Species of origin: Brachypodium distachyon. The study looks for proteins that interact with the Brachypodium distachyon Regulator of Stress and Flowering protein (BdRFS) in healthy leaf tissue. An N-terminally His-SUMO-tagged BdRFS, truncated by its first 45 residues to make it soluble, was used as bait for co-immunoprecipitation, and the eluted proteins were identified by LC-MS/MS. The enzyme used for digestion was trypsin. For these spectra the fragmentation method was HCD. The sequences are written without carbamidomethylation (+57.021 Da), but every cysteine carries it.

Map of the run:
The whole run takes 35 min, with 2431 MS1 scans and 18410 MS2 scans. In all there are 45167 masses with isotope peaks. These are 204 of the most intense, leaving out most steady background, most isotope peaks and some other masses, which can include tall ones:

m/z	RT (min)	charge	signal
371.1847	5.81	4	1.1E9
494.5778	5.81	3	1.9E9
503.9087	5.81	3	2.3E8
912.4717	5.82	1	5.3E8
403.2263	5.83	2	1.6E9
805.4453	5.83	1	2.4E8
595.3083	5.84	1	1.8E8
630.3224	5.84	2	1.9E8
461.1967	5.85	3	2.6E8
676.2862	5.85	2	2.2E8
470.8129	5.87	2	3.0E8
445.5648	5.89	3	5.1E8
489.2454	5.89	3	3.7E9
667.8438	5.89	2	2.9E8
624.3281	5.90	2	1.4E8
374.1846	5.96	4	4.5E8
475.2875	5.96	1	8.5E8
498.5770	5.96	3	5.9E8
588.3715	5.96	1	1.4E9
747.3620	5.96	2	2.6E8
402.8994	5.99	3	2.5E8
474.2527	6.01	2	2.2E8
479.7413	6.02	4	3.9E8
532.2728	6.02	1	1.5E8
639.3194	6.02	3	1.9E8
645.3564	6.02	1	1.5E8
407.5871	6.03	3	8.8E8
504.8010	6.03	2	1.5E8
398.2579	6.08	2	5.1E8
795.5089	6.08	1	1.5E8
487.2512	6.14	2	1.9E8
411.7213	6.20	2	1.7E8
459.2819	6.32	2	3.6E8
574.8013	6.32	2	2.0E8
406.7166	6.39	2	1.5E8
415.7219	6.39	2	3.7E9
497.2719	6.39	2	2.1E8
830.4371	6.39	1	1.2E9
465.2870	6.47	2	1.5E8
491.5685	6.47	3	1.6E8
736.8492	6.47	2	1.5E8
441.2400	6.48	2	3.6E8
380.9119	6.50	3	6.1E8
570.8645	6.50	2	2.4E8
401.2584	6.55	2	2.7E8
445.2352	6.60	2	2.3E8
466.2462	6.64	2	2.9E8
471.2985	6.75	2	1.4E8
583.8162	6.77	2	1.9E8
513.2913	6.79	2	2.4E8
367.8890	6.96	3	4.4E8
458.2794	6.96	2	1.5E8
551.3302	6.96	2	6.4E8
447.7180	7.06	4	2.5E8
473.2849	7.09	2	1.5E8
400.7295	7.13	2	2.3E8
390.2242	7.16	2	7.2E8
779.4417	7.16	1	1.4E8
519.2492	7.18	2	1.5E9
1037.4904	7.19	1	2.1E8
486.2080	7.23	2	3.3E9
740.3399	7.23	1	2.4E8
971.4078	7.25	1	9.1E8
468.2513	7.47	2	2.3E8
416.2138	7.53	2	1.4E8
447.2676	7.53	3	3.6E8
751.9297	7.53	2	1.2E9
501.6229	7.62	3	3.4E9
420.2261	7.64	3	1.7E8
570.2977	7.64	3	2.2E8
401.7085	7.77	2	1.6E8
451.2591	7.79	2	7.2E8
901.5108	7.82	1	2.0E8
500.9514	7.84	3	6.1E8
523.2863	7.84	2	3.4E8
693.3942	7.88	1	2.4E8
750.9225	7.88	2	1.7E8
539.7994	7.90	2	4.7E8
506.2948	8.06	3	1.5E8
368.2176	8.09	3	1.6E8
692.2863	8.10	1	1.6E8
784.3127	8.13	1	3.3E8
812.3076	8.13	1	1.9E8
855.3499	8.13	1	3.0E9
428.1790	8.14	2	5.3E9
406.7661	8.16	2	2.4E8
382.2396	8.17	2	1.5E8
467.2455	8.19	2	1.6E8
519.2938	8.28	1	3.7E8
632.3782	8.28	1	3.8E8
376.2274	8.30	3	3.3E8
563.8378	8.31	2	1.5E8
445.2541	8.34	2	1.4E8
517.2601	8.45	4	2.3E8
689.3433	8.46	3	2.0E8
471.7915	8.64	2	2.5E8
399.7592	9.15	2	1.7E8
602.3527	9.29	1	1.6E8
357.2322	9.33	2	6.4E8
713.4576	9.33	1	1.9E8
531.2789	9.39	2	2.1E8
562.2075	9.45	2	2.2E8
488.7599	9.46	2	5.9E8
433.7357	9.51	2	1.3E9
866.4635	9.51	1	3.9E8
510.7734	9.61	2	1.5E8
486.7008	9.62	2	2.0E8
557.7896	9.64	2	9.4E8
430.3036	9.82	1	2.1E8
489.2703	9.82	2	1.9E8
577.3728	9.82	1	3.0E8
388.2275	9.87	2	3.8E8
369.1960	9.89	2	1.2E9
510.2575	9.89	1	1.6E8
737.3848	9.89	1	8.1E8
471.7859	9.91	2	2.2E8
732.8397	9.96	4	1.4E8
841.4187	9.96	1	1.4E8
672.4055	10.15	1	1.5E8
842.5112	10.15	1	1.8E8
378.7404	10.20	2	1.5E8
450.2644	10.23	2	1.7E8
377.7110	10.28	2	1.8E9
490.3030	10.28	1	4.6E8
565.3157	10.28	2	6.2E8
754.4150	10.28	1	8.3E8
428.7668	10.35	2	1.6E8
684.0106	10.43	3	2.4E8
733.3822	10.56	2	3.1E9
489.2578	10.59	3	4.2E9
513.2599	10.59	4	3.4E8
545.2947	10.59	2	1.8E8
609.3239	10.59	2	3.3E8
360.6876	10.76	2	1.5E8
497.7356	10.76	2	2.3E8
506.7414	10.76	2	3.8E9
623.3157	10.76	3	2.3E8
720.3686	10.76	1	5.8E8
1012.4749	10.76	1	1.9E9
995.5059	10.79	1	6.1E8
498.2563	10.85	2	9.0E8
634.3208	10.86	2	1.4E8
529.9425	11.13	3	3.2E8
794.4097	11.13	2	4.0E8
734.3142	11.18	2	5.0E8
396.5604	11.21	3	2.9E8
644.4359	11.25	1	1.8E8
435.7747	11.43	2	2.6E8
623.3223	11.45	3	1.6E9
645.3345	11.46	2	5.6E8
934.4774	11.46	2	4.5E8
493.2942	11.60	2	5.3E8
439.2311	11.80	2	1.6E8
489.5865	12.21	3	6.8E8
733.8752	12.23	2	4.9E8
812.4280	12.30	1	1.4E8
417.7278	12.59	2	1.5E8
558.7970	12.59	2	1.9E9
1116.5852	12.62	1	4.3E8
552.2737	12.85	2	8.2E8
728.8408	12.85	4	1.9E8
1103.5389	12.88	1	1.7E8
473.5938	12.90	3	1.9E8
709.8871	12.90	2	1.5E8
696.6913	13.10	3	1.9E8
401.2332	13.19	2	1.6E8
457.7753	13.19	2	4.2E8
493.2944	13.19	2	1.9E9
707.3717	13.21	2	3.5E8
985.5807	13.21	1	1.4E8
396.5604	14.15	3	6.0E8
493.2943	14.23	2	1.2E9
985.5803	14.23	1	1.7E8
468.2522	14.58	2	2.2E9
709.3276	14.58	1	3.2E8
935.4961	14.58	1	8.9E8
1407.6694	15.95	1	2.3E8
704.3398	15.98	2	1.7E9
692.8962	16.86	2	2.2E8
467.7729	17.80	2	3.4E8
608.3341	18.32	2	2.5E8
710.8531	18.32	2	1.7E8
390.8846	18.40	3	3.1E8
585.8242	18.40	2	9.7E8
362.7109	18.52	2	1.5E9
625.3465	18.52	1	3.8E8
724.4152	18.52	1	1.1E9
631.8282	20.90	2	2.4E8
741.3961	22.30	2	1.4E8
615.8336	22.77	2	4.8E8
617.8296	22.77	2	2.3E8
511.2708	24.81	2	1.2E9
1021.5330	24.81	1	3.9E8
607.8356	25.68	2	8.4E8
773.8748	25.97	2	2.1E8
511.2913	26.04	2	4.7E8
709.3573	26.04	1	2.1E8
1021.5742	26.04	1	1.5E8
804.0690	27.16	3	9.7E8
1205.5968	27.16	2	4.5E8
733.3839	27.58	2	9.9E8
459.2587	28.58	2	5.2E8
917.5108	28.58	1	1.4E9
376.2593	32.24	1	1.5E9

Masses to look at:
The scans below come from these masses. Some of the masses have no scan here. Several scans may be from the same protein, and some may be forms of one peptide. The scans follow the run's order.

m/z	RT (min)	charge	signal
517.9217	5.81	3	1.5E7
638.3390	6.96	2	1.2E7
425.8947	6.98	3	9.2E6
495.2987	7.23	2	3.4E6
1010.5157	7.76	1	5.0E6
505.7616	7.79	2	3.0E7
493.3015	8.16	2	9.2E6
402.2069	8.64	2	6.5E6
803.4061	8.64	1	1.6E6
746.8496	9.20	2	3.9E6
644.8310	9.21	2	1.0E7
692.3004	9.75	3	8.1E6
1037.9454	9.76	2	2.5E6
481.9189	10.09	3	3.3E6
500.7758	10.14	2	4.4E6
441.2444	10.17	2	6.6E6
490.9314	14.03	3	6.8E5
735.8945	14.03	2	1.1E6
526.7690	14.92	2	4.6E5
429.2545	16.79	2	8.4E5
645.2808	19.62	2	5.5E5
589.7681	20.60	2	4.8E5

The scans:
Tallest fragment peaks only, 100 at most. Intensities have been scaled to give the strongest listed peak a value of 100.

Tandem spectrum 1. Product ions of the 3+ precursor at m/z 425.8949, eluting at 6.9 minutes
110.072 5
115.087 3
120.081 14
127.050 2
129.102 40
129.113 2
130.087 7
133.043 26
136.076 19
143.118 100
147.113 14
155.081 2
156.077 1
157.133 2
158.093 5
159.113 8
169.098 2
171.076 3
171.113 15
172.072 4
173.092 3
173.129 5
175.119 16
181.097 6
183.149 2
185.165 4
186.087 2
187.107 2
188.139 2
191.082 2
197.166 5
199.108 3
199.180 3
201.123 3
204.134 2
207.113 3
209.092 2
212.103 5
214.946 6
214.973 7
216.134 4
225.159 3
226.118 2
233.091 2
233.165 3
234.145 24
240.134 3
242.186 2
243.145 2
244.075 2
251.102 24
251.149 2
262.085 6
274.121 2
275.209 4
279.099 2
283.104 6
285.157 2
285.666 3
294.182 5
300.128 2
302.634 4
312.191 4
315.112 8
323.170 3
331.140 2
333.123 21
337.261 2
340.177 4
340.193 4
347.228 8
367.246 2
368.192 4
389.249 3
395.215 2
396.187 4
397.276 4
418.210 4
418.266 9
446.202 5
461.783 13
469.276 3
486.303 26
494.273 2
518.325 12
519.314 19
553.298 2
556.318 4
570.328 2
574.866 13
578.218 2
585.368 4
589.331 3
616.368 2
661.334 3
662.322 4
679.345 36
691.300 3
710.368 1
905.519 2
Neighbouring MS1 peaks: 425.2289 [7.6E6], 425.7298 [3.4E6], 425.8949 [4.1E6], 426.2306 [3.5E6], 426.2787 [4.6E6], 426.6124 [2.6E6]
Ions assigned:
ion	m/z
y1+ +K	147.11
y2+ +K	275.21
y3+ +N	389.25
y4+ +P	486.30
y5+ +V	585.37
b2+ +DY	279.10
b5+ +QGN	578.22
b6+ +L	691.30
y1-H2O+	129.10
y1-NH3+	130.09
y4-NH3+	469.28
a2+	251.10
immonium Y	136.08
Candidate sequences:
* DYQGNLVPNKK: 90%

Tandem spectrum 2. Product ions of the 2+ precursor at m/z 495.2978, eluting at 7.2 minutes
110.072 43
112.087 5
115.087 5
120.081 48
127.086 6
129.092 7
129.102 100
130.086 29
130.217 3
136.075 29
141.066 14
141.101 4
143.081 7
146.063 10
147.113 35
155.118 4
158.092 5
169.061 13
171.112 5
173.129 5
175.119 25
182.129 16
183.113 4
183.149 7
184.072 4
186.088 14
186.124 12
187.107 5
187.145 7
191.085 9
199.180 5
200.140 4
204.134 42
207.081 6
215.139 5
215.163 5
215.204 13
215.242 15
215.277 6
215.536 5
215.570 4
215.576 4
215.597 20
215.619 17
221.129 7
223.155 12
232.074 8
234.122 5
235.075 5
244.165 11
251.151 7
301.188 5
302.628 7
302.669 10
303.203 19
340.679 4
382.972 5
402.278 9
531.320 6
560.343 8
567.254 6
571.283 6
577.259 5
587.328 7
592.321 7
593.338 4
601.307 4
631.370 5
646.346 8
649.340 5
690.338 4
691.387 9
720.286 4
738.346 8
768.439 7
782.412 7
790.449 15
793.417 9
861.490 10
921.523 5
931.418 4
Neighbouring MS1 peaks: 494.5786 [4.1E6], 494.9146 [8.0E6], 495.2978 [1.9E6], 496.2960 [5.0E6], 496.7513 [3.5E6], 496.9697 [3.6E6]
Ions assigned:
ion	m/z
y1+ +R	175.12
y4+ +LW[+3.9949]N	592.32
y5+ +V	691.39
y6+ +V	790.45
y7+ +A	861.49
b2+ +KA	200.14
y1-NH3+	158.09
b2-H2O+	182.13
b2-NH3+	183.11
immonium R-NH3	112.09
Candidate sequences:
* KAVVLW[+3.9949]NR: 40%
* other: 60%

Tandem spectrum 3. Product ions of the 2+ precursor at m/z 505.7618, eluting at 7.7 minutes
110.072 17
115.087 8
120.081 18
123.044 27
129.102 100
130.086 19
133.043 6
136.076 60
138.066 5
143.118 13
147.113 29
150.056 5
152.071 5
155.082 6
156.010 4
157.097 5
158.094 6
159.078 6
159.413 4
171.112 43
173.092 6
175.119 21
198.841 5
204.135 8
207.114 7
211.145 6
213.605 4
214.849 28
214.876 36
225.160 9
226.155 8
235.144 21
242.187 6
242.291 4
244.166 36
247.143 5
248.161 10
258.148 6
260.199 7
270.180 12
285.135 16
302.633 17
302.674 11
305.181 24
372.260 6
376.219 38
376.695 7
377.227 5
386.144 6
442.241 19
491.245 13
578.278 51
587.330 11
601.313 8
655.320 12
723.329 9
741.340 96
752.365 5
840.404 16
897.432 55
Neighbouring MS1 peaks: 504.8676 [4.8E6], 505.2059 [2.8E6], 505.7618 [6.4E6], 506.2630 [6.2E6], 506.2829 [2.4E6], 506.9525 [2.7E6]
Ions assigned:
ion	m/z
y1+ +K	147.11
y2+ +T	248.16
y3+ +G	305.18
y4+ +A	376.22
y5+ +D	491.25
y6+ +S	578.28
y7+ +Y	741.34
y8+ +V	840.40
y9+ +G	897.43
b2+ +LG	171.11
b3+ +V	270.18
y1-H2O+	129.10
y1-NH3+	130.09
y7-H2O+	723.33
a2+	143.12
a3+	242.19
int(GV)	157.10
int(GT)	159.08
immonium Y	136.08
Candidate sequences:
* LGVYSDAGTK: 99%

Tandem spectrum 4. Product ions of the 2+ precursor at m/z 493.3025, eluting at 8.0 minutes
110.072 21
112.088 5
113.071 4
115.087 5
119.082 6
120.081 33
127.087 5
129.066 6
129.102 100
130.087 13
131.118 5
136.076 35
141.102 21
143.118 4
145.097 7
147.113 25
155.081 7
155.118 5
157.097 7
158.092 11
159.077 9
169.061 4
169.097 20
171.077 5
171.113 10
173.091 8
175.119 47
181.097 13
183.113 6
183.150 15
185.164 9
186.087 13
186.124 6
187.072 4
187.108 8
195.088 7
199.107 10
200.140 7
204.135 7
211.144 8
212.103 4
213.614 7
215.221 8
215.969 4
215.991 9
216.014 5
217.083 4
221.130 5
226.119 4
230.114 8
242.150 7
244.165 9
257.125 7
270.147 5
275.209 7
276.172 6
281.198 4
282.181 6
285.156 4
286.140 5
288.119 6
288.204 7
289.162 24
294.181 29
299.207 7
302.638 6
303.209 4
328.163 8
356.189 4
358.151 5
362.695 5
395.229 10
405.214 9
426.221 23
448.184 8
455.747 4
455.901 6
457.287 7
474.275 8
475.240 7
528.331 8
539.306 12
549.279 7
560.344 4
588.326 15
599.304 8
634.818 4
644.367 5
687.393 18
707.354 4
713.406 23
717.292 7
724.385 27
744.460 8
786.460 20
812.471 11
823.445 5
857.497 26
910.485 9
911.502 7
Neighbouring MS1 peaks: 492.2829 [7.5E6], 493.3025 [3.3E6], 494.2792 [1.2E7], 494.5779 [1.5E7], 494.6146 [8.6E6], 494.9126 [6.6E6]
Ions assigned:
ion	m/z
y1+ +R	175.12
y2+ +N	289.16
y3+ +W	475.24
y4+ +L	588.33
y5+ +V	687.39
y6+ +V	786.46
y7+ +A	857.50
b2+ +KA	200.14
b3+ +V	299.21
y1-NH3+	158.09
b2-NH3+	183.11
b3-H2O+	281.20
b3-NH3+	282.18
immonium R-NH3	112.09
Candidate sequences:
* KAVVLWNR: 99%
Looks chimeric with: LPATGESVGQLHGGR, charge 3, m/z 493.59; its peaks: b2+ 211.14, y4+ 426.22, y5+ 539.31, y7+ 724.39, y9+ 910.49

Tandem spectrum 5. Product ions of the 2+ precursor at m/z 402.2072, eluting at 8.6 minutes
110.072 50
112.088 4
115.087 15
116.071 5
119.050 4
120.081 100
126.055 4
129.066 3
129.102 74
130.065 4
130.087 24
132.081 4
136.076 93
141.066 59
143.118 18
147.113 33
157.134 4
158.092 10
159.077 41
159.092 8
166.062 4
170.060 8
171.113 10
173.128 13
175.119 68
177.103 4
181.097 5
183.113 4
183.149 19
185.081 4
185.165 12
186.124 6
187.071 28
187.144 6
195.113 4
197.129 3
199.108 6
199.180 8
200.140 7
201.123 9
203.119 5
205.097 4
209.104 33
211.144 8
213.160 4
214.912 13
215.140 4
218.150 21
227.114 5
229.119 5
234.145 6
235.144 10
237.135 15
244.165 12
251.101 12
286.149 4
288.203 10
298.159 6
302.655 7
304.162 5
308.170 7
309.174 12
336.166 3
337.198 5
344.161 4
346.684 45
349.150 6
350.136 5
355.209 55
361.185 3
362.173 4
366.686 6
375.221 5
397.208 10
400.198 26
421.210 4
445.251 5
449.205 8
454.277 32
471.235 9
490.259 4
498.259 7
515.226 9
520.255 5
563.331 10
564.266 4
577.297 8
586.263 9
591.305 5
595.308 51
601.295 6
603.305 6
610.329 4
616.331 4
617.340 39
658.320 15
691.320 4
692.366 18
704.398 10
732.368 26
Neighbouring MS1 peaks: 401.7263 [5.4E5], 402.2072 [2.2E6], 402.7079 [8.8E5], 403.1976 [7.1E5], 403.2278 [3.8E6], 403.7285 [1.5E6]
Ions assigned:
ion	m/z
y1+ +K	147.11
y2+ +A	218.15
y3+ +H	355.21
y4+ +V	454.28
y5+ +Y	617.34
y5++	309.17
y6+ +D	732.37
y6++	366.69
b2+ +AD	187.07
b3+ +Y	350.14
b4+ +V	449.21
b5+ +H	586.26
y1-H2O+	129.10
y1-NH3+	130.09
y2-H2O+	200.14
y2-NH3+	201.12
y3-H2O+	337.20
a2+	159.08
a4+	421.21
int(VHA)	308.17
int(YVH)	400.20
int(YVHA)	471.24
int(DYVH)	515.23
immonium H	110.07
immonium Y	136.08
Candidate sequences:
* ADYVHAK: 99%

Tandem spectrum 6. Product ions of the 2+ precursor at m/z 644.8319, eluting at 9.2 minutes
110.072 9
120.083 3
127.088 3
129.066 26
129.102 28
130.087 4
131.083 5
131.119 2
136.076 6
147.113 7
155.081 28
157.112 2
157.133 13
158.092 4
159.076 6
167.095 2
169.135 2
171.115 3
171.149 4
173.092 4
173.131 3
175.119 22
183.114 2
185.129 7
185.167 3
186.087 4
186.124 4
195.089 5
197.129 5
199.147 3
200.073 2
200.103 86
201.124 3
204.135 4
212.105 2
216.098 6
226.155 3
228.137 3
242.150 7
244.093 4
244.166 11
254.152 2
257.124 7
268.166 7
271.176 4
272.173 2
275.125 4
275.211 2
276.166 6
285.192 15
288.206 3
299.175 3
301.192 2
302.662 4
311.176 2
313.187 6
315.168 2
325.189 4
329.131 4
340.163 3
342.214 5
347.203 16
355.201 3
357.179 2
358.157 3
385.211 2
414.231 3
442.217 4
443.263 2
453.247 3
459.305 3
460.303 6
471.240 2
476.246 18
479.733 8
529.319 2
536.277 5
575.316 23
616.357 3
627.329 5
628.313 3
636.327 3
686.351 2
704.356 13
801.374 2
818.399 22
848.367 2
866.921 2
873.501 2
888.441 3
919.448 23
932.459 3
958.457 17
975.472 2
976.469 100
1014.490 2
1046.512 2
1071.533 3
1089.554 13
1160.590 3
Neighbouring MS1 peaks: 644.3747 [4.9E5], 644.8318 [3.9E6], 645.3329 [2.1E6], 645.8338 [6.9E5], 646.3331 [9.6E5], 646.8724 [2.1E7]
Ions assigned: no ion series assigned
Candidate sequences: not identified

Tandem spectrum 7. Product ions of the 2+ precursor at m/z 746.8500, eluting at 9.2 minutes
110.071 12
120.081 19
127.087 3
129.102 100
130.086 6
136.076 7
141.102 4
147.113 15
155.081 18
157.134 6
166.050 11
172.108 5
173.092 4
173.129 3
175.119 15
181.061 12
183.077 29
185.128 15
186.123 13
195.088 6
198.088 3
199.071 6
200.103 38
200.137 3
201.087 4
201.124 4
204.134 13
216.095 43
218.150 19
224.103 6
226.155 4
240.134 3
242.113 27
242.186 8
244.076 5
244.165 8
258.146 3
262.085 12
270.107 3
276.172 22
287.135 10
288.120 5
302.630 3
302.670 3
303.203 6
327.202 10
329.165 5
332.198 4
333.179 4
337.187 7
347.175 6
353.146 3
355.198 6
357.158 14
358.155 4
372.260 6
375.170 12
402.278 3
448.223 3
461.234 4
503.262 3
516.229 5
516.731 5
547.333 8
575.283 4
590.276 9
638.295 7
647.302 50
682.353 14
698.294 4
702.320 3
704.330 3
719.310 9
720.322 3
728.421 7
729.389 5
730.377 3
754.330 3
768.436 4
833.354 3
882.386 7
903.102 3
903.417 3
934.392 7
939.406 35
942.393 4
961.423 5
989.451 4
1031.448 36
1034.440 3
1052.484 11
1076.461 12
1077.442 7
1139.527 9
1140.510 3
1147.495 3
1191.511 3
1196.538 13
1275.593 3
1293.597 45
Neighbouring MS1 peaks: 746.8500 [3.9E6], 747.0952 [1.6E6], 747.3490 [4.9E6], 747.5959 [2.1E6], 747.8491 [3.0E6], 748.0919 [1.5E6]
Ions assigned:
ion	m/z
y1+ +K	147.11
y2+ +A	218.15
y3+ +D	333.18
y4+ +Q	461.23
y5+ +E	590.28
y6+ +E	719.31
y7+ +Y	882.39
y8+ +G	939.41
y9+ +L	1052.48
y10+ +S	1139.53
y11+ +G	1196.54
y12+ +P	1293.60
y12++	647.30
b2+ +AQ	200.10
b9+	903.42
y1-H2O+	129.10
y1-NH3+	130.09
y2-H2O+	200.14
y2-NH3+	201.12
y12-H2O+	1275.59
y12-H2O++	638.30
y13-H2O++	702.32
b2-NH3+	183.08
a2+	172.11
int(PGS-H2O)	224.10
int(GSL-H2O)	240.13
int(PGS)	242.11
int(GSL)	258.15
int(PGSL)	355.20
int(PGSLGY)	575.28
immonium Y	136.08
Candidate sequences:
* AQPGSLGYEEQDAK: 99%

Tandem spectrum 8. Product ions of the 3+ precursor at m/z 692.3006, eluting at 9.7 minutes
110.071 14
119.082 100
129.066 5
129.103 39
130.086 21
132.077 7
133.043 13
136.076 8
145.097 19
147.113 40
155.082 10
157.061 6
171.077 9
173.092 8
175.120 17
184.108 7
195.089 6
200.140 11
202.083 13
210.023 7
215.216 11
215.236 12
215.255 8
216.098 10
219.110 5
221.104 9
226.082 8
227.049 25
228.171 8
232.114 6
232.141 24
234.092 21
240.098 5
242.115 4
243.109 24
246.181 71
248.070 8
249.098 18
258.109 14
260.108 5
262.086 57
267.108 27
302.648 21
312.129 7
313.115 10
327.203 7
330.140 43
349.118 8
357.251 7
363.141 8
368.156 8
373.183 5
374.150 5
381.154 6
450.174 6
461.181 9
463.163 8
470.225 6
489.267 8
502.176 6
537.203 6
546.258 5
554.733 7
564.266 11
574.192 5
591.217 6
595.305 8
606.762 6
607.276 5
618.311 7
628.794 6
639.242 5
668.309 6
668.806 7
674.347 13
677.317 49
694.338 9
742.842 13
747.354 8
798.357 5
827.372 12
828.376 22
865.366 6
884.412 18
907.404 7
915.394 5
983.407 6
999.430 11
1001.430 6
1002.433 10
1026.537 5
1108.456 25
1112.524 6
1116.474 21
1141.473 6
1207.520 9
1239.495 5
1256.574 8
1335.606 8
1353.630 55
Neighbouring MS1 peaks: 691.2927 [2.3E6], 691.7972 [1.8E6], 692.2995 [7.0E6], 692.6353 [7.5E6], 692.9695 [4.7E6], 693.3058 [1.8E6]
Ions assigned:
ion	m/z
y1+ +K	147.11
y2+ +V	246.18
y4+ +QD	489.27
y5+ +E	618.31
y6+ +E	747.35
y7+ +H	884.41
y8+ +D	999.43
y9+ +L	1112.52
y11+ +GS	1256.57
y11++	628.79
y12+ +P	1353.63
y12++	677.32
y13++ +M	742.84
y16++ +SNQ	907.40
b2+ +TC	262.09
b3+ +S	349.12
b4+ +N	463.16
b5+ +Q	591.22
y1-H2O+	129.10
y1-NH3+	130.09
y2-H2O+	228.17
y12-H2O+	1335.61
y12-H2O++	668.31
y12-NH3++	668.81
y14-NH3++	798.36
b5-NH3+	574.19
a2+	234.09
int(PGS)	242.12
int(SNQ-H2O)	312.13
int(SNQ)	330.14
int(NQM)	374.15
int(SNQM)	461.18
int(PGSLD)	470.23
int(EEQD)	502.18
immonium H	110.07
immonium C(cam)	133.04
Candidate sequences:
* TCSNQMPGSLDHEEQDVK: 99%

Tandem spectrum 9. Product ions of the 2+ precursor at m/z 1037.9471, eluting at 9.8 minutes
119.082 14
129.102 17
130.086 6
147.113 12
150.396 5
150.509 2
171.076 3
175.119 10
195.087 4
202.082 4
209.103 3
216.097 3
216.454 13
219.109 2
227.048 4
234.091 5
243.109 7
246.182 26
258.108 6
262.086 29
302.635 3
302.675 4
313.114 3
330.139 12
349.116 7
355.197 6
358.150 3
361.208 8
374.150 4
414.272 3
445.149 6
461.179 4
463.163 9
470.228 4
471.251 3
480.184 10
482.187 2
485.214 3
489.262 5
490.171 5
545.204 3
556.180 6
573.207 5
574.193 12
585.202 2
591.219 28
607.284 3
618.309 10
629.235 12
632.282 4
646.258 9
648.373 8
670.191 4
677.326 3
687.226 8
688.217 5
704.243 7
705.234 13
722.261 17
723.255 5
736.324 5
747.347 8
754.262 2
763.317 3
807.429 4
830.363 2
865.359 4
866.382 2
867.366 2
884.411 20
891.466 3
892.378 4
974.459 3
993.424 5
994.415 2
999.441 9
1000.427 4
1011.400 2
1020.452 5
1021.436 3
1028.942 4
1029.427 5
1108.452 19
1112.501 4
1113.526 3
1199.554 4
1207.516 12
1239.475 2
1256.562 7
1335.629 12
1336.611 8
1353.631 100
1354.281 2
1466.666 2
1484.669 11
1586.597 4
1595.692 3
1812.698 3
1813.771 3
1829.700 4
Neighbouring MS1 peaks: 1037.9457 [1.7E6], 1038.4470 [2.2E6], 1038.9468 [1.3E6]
Same neutral mass as scan 8, in a different charge state and at about the same time. The peaks in common include scan 8's y5+, y6+, y7+, y8+, y9+, y11+, y12+ and y12++.
Ions assigned:
ion	m/z
y1+ +K	147.11
y2+ +V	246.18
y3+ +D	361.21
y4+ +Q	489.26
y5+ +E	618.31
y6+ +E	747.35
y7+ +H	884.41
y8+ +D	999.44
y9+ +L	1112.50
y10+ +S	1199.55
y11+ +G	1256.56
y12+ +P	1353.63
y12++	677.33
y13+ +M	1484.67
y16+ +SNQ	1813.77
b2+ +TC	262.09
b3+ +S	349.12
b4+ +N	463.16
b5+ +Q	591.22
b6+ +M	722.26
b14+	1586.60
b16+ +QD	1829.70
y1-H2O+	129.10
y1-NH3+	130.09
y4-H2O+	471.25
y12-H2O+	1335.63
y12-NH3+	1336.61
y13-H2O+	1466.67
y14-NH3+	1595.69
b4-H2O+	445.15
b5-H2O+	573.21
b5-NH3+	574.19
b6-H2O+	704.24
b6-NH3+	705.23
b16-NH3+	1812.70
a2+	234.09
prec-H2O++	1028.94
prec-NH3++	1029.43
int(SN)	202.08
int(NQ)	243.11
int(EQ)	258.11
int(SNQ)	330.14
int(PGSL)	355.20
int(NQM)	374.15
int(SNQM)	461.18
int(PGSLD)	470.23
int(CSNQ)	490.17
int(PGSLDH)	607.28
Candidate sequences:
* TCSNQMPGSLDHEEQDVK: 99%

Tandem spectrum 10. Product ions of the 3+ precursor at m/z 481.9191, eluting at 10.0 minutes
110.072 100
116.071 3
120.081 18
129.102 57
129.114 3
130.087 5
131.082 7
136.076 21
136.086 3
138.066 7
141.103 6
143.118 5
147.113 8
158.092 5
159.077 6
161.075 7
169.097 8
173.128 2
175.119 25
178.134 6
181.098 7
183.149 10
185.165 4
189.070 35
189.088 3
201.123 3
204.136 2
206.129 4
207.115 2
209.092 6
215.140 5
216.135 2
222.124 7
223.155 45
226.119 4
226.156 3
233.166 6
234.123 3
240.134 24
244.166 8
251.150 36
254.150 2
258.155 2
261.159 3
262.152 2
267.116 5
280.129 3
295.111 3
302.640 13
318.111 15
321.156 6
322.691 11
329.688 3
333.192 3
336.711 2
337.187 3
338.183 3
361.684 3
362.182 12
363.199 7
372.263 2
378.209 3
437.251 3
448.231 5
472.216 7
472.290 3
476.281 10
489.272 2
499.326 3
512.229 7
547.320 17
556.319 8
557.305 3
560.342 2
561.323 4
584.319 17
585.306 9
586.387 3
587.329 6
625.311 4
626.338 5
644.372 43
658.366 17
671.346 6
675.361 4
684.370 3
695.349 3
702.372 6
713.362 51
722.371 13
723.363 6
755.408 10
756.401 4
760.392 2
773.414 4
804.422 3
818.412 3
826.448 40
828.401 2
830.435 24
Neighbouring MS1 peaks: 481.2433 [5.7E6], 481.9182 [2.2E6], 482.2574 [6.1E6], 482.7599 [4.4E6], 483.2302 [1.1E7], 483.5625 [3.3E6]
Ions assigned:
ion	m/z
y1+ +K	147.11
y5+	489.27
y8+ +AAE	760.39
b4+	472.22
b5+ +I	585.31
b6+ +V	684.37
b7+ +A	755.41
b7++	378.21
b8+ +A	826.45
y1-H2O+	129.10
y1-NH3+	130.09
y2-NH3+	201.12
y7-H2O+	671.35
a1+	129.11
a5+	557.31
Candidate sequences:
* RGEEIVAAEEAAAK: 90%

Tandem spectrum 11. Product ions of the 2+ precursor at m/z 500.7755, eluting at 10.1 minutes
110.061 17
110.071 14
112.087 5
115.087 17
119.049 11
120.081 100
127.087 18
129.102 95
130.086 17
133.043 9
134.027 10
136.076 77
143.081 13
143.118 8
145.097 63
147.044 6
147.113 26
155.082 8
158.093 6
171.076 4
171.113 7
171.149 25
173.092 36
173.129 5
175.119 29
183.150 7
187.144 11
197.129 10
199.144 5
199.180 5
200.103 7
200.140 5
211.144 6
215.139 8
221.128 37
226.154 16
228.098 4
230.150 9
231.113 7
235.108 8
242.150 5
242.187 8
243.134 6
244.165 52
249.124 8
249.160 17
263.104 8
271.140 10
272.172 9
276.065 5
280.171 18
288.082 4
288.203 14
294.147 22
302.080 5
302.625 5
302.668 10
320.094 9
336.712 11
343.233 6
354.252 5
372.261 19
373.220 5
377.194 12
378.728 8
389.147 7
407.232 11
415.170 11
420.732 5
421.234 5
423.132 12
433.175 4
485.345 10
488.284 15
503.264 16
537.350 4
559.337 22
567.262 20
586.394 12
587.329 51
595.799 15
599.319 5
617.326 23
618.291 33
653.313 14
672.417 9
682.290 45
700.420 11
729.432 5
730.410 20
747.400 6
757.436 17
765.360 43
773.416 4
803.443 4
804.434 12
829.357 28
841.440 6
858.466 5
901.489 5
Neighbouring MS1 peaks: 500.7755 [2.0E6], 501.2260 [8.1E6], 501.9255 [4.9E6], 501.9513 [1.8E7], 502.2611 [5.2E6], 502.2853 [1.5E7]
Ions assigned:
ion	m/z
y1+ +R	175.12
y2+ +L	288.20
y4+ +AE	488.28
y5+ +E	617.33
y6+ +L	730.41
y7+ +Q	858.47
b2+ +AA	143.08
b3+ +Q	271.14
y1-NH3+	158.09
y5-H2O+	599.32
y7-NH3+	841.44
y7-H2O++	420.73
a2+	115.09
immonium R-NH3	112.09
y7-H2O++ iso1	421.23
Candidate sequences:
* AAQLEAELR: 90%

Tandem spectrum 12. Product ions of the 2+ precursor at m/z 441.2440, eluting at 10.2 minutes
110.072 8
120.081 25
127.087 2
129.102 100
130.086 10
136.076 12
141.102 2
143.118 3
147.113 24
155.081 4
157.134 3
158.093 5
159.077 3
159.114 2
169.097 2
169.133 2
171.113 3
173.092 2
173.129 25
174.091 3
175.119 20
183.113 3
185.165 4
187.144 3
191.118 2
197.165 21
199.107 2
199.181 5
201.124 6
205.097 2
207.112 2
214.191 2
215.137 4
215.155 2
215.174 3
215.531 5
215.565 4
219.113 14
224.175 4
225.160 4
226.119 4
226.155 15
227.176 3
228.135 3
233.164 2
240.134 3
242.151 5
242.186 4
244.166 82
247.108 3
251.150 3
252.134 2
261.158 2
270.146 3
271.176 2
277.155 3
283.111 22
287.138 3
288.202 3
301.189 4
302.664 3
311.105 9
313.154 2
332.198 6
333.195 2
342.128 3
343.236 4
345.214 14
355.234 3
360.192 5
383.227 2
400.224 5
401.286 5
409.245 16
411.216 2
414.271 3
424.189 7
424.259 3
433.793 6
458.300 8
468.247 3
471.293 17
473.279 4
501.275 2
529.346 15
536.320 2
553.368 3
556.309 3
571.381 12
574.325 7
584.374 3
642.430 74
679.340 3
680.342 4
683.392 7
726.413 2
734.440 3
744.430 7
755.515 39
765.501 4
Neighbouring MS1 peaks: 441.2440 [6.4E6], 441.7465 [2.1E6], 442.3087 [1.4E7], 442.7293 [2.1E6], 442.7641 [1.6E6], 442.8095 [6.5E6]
Ions assigned:
ion	m/z
y1+ +K	147.11
y2+ +P	244.17
y3+ +T	345.21
y4+ +L	458.30
y5+ +I	571.38
y6+ +Y	734.44
b2+ +M[+15.9949]Y	311.11
b3+ +I	424.19
y1-H2O+	129.10
y1-NH3+	130.09
y2-H2O+	226.16
y5-H2O+	553.37
b2-CH4SO+	247.11
b3-CH4SO+	360.19
b4-CH4SO+	473.28
b5-CH4SO+	574.33
a2+	283.11
prec-CH4SO++	409.25
immonium Y	136.08
Candidate sequences:
* M[+15.9949]YILTPK: 99%

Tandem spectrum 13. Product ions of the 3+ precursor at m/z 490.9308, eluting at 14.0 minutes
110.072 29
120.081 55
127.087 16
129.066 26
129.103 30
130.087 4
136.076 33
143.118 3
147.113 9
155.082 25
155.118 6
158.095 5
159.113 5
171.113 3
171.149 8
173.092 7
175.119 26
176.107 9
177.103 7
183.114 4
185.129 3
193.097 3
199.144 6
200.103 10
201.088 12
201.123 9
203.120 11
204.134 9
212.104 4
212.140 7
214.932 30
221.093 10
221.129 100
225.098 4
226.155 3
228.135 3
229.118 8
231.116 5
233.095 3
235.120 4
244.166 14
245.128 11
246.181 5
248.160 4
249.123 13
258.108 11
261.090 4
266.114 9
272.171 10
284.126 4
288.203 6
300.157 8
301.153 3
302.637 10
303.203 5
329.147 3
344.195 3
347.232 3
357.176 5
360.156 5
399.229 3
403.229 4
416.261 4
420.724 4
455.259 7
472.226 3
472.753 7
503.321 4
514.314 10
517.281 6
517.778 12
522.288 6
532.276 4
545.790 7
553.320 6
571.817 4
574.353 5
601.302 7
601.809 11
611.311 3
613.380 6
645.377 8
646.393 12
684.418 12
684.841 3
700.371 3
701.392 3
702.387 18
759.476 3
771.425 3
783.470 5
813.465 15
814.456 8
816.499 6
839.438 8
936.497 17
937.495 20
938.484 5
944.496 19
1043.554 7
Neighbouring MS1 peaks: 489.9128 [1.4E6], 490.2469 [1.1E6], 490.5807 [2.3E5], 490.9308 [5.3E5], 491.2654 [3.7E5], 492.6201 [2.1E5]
Ions assigned:
ion	m/z
y1+ +R	175.12
y2+ +P	272.17
y4+ +NK	514.31
y5+ +V	613.38
y6+ +A	684.42
y7+ +E	813.47
y8+ +M	944.50
y8++	472.75
y9+ +V	1043.55
y9++	522.29
y10++ +V	571.82
y13++ +GAE	700.37
b2+ +AG	129.07
b3+ +A	200.10
b4+ +E	329.15
y1-NH3+	158.10
a4+	301.15
Candidate sequences:
* AGAEVVMEAVNKPR: 99%

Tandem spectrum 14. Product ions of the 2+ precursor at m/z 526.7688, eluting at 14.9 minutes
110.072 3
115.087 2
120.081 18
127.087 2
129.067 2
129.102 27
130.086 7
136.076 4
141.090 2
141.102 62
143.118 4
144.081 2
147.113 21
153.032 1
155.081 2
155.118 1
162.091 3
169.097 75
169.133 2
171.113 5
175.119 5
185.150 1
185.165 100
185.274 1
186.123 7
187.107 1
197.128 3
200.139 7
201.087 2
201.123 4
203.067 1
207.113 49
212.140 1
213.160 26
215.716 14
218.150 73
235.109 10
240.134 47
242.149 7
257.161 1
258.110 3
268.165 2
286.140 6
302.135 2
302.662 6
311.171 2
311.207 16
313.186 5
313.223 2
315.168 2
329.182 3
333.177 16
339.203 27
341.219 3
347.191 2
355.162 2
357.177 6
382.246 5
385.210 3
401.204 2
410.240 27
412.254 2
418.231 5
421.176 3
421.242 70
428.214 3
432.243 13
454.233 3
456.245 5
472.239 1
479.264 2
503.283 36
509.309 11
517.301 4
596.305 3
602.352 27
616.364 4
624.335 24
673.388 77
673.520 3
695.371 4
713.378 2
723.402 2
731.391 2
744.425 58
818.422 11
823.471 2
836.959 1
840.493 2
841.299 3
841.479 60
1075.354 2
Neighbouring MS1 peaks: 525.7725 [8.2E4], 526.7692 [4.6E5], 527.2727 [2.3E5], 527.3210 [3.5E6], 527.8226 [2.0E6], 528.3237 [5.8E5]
Ions assigned:
ion	m/z
y1+ +K	147.11
y2+ +A	218.15
y3+ +E	347.19
y4+ +A	418.23
y5+ +V	517.30
y6+ +V	616.36
y7+ +D	731.39
y8+ +S	818.42
b2+ +SF	235.11
y1-H2O+	129.10
y1-NH3+	130.09
y2-H2O+	200.14
y2-NH3+	201.12
y3-H2O+	329.18
y4-NH3+	401.20
y7-H2O+	713.38
a2+	207.11
immonium F	120.08
Candidate sequences:
* SFSDVVAEAK: 99%

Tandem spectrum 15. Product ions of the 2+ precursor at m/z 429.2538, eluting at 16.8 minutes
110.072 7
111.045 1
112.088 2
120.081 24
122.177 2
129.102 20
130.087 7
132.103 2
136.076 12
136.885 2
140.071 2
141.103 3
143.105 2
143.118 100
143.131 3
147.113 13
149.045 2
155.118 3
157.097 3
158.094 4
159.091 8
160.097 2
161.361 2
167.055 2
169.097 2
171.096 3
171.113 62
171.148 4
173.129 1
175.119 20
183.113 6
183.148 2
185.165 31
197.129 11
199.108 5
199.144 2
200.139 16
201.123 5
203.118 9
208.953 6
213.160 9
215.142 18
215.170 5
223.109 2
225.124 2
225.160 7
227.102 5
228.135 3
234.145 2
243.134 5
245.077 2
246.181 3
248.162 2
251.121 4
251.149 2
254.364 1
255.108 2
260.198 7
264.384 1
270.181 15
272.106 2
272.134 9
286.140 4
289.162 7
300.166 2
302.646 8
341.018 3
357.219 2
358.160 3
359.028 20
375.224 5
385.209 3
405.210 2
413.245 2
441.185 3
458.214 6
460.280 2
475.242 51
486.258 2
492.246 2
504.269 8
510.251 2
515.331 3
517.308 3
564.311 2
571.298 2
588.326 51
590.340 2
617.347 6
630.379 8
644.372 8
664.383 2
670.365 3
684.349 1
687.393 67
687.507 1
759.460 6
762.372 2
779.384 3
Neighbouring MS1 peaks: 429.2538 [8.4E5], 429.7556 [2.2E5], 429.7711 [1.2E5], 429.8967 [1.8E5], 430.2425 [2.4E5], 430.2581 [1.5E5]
Against scan 4, the neutral mass is about 128.10 Da lighter. Shared peaks include that scan's y1+, y2+, y3+, y4+ and y5+. Shifted by that mass: scan 4's b3+ to 171.11 (b2+ here).
Ions assigned:
ion	m/z
y1+ +R	175.12
y2+ +N	289.16
y3+ +W	475.24
y4+ +L	588.33
y5+ +V	687.39
b2+ +AV	171.11
b3+ +V	270.18
y1-NH3+	158.09
y2-NH3+	272.13
y3-NH3+	458.21
y4-NH3+	571.30
y5-NH3+	670.37
a2+	143.12
int(VV-CO)	171.15
int(VL-CO)	185.17
int(VV)	199.14
int(VL)	213.16
immonium R-NH3	112.09
immonium W	159.09
Candidate sequences:
* AVVLWNR: 95%

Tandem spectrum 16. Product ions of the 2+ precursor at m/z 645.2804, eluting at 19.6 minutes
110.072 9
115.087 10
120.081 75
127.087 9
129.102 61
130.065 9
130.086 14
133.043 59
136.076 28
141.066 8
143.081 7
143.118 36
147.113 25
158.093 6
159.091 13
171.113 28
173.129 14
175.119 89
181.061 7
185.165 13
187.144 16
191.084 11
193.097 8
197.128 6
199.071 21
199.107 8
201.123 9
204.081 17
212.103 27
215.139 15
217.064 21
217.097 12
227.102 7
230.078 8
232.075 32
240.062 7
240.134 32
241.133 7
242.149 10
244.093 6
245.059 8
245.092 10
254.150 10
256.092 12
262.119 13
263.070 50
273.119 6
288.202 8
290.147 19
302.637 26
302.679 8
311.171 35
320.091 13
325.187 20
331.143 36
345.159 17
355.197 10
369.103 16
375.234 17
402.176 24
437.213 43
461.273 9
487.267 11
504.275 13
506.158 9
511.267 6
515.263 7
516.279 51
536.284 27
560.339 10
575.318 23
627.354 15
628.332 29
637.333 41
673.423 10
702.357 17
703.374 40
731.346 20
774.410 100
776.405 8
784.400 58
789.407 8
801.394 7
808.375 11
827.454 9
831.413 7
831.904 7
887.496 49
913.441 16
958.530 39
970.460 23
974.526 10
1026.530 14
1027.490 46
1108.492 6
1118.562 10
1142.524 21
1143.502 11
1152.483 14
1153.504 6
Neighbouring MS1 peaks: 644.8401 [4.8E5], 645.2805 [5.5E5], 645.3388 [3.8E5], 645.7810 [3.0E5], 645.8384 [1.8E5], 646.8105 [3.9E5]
Ions assigned:
ion	m/z
y1+ +R	175.12
y2+ +D	290.15
y3+ +F	437.21
y4+ +V	536.28
y5+ +T	637.33
y6+ +F	784.40
y7+ +E	913.44
y8+ +G	970.46
y9+ +G	1027.49
y10+ +D	1142.52
b2+ +M[+15.9949]D	263.07
b3+ +G	320.09
b5+ +GE	506.16
y1-NH3+	158.09
y2-NH3+	273.12
b2-CH4SO+	199.07
b2-H2O+	245.06
b3-CH4SO+	256.09
int(DGG)	230.08
int(GGE)	244.09
immonium F	120.08
Candidate sequences:
* M[+15.9949]DGGEFTVFDR: 99%

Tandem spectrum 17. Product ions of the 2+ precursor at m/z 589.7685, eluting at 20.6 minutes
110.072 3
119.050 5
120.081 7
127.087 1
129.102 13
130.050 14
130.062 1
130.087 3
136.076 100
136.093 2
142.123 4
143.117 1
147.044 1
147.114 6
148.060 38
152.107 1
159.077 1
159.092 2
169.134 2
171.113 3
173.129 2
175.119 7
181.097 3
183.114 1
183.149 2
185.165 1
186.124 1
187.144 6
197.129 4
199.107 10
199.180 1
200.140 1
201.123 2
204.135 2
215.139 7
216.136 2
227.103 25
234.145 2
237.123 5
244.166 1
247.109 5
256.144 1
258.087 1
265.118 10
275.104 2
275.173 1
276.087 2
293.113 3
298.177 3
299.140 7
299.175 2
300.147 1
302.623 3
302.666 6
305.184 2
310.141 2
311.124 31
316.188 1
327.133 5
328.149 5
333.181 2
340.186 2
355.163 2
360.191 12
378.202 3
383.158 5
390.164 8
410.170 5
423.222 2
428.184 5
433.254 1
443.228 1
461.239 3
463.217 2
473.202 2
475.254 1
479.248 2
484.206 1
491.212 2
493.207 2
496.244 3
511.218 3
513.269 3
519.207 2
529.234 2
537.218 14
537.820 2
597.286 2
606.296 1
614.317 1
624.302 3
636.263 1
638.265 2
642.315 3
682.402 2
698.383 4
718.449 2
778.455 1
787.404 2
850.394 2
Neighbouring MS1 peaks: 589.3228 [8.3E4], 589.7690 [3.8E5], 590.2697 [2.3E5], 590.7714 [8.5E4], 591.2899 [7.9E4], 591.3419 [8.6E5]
Ions assigned: no ion series assigned
Candidate sequences: unknown

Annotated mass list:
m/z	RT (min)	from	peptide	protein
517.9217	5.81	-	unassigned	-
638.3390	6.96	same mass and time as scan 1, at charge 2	DYQGNLVPNKK	Alpha-galactosidase (I1I514)
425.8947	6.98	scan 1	DYQGNLVPNKK	Alpha-galactosidase (I1I514)
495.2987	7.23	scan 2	KAVVLW[+3.9949]NR (only a guess)	Alpha-galactosidase (I1I514), if the peptide is right
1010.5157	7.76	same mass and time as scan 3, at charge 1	LGVYSDAGTK	Alpha-galactosidase (I1I514)
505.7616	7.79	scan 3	LGVYSDAGTK	Alpha-galactosidase (I1I514)
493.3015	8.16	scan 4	KAVVLWNR	Alpha-galactosidase (I1I514)
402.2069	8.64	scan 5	ADYVHAK	Alpha-galactosidase (I1I514)
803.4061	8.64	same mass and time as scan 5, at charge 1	ADYVHAK	Alpha-galactosidase (I1I514)
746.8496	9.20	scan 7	AQPGSLGYEEQDAK	a variant or close relative of Alpha-galactosidase (I1I514)
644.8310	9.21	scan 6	unassigned	-
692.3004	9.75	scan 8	TCSNQMPGSLDHEEQDVK	Alpha-galactosidase (I1I514)
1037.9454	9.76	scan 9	TCSNQMPGSLDHEEQDVK	Alpha-galactosidase (I1I514)
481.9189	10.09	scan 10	RGEEIVAAEEAAAK	Remorin C-terminal domain-containing protein (I1I574)
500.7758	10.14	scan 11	AAQLEAELR	Remorin C-terminal domain-containing protein (I1I574)
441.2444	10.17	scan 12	M[+15.9949]YILTPK	Alpha-galactosidase (I1I514)
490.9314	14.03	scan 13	AGAEVVMEAVNKPR	Inositol-1-monophosphatase (I1HXP2)
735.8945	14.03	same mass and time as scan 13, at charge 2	AGAEVVMEAVNKPR	Inositol-1-monophosphatase (I1HXP2)
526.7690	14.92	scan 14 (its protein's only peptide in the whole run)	SFSDVVAEAK	ACT domain-containing protein (I1IP61) (rests on one peptide)
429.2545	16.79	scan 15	AVVLWNR	Alpha-galactosidase (I1I514)
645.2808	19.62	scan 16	M[+15.9949]DGGEFTVFDR	Inositol-1-monophosphatase (I1HXP2)
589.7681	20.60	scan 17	unassigned	-

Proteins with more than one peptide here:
- Scans 1, 3, 4, 5, 7, 8, 9, 12 and 15: 8 peptides of Alpha-galactosidase (LOC100831756, I1I514) or of its close relatives. Scan 2 may belong here too.
- Scans 10 and 11: 2 peptides of Remorin C-terminal domain-containing protein (LOC100845002, I1I574). These scans cover residues 99-107 and 146-159 of its 174 residues.
- Scans 13 and 16: 2 peptides of Inositol-1-monophosphatase (LOC100823772, I1HXP2). These scans cover residues 83-96 and 303-313 of its 357 residues.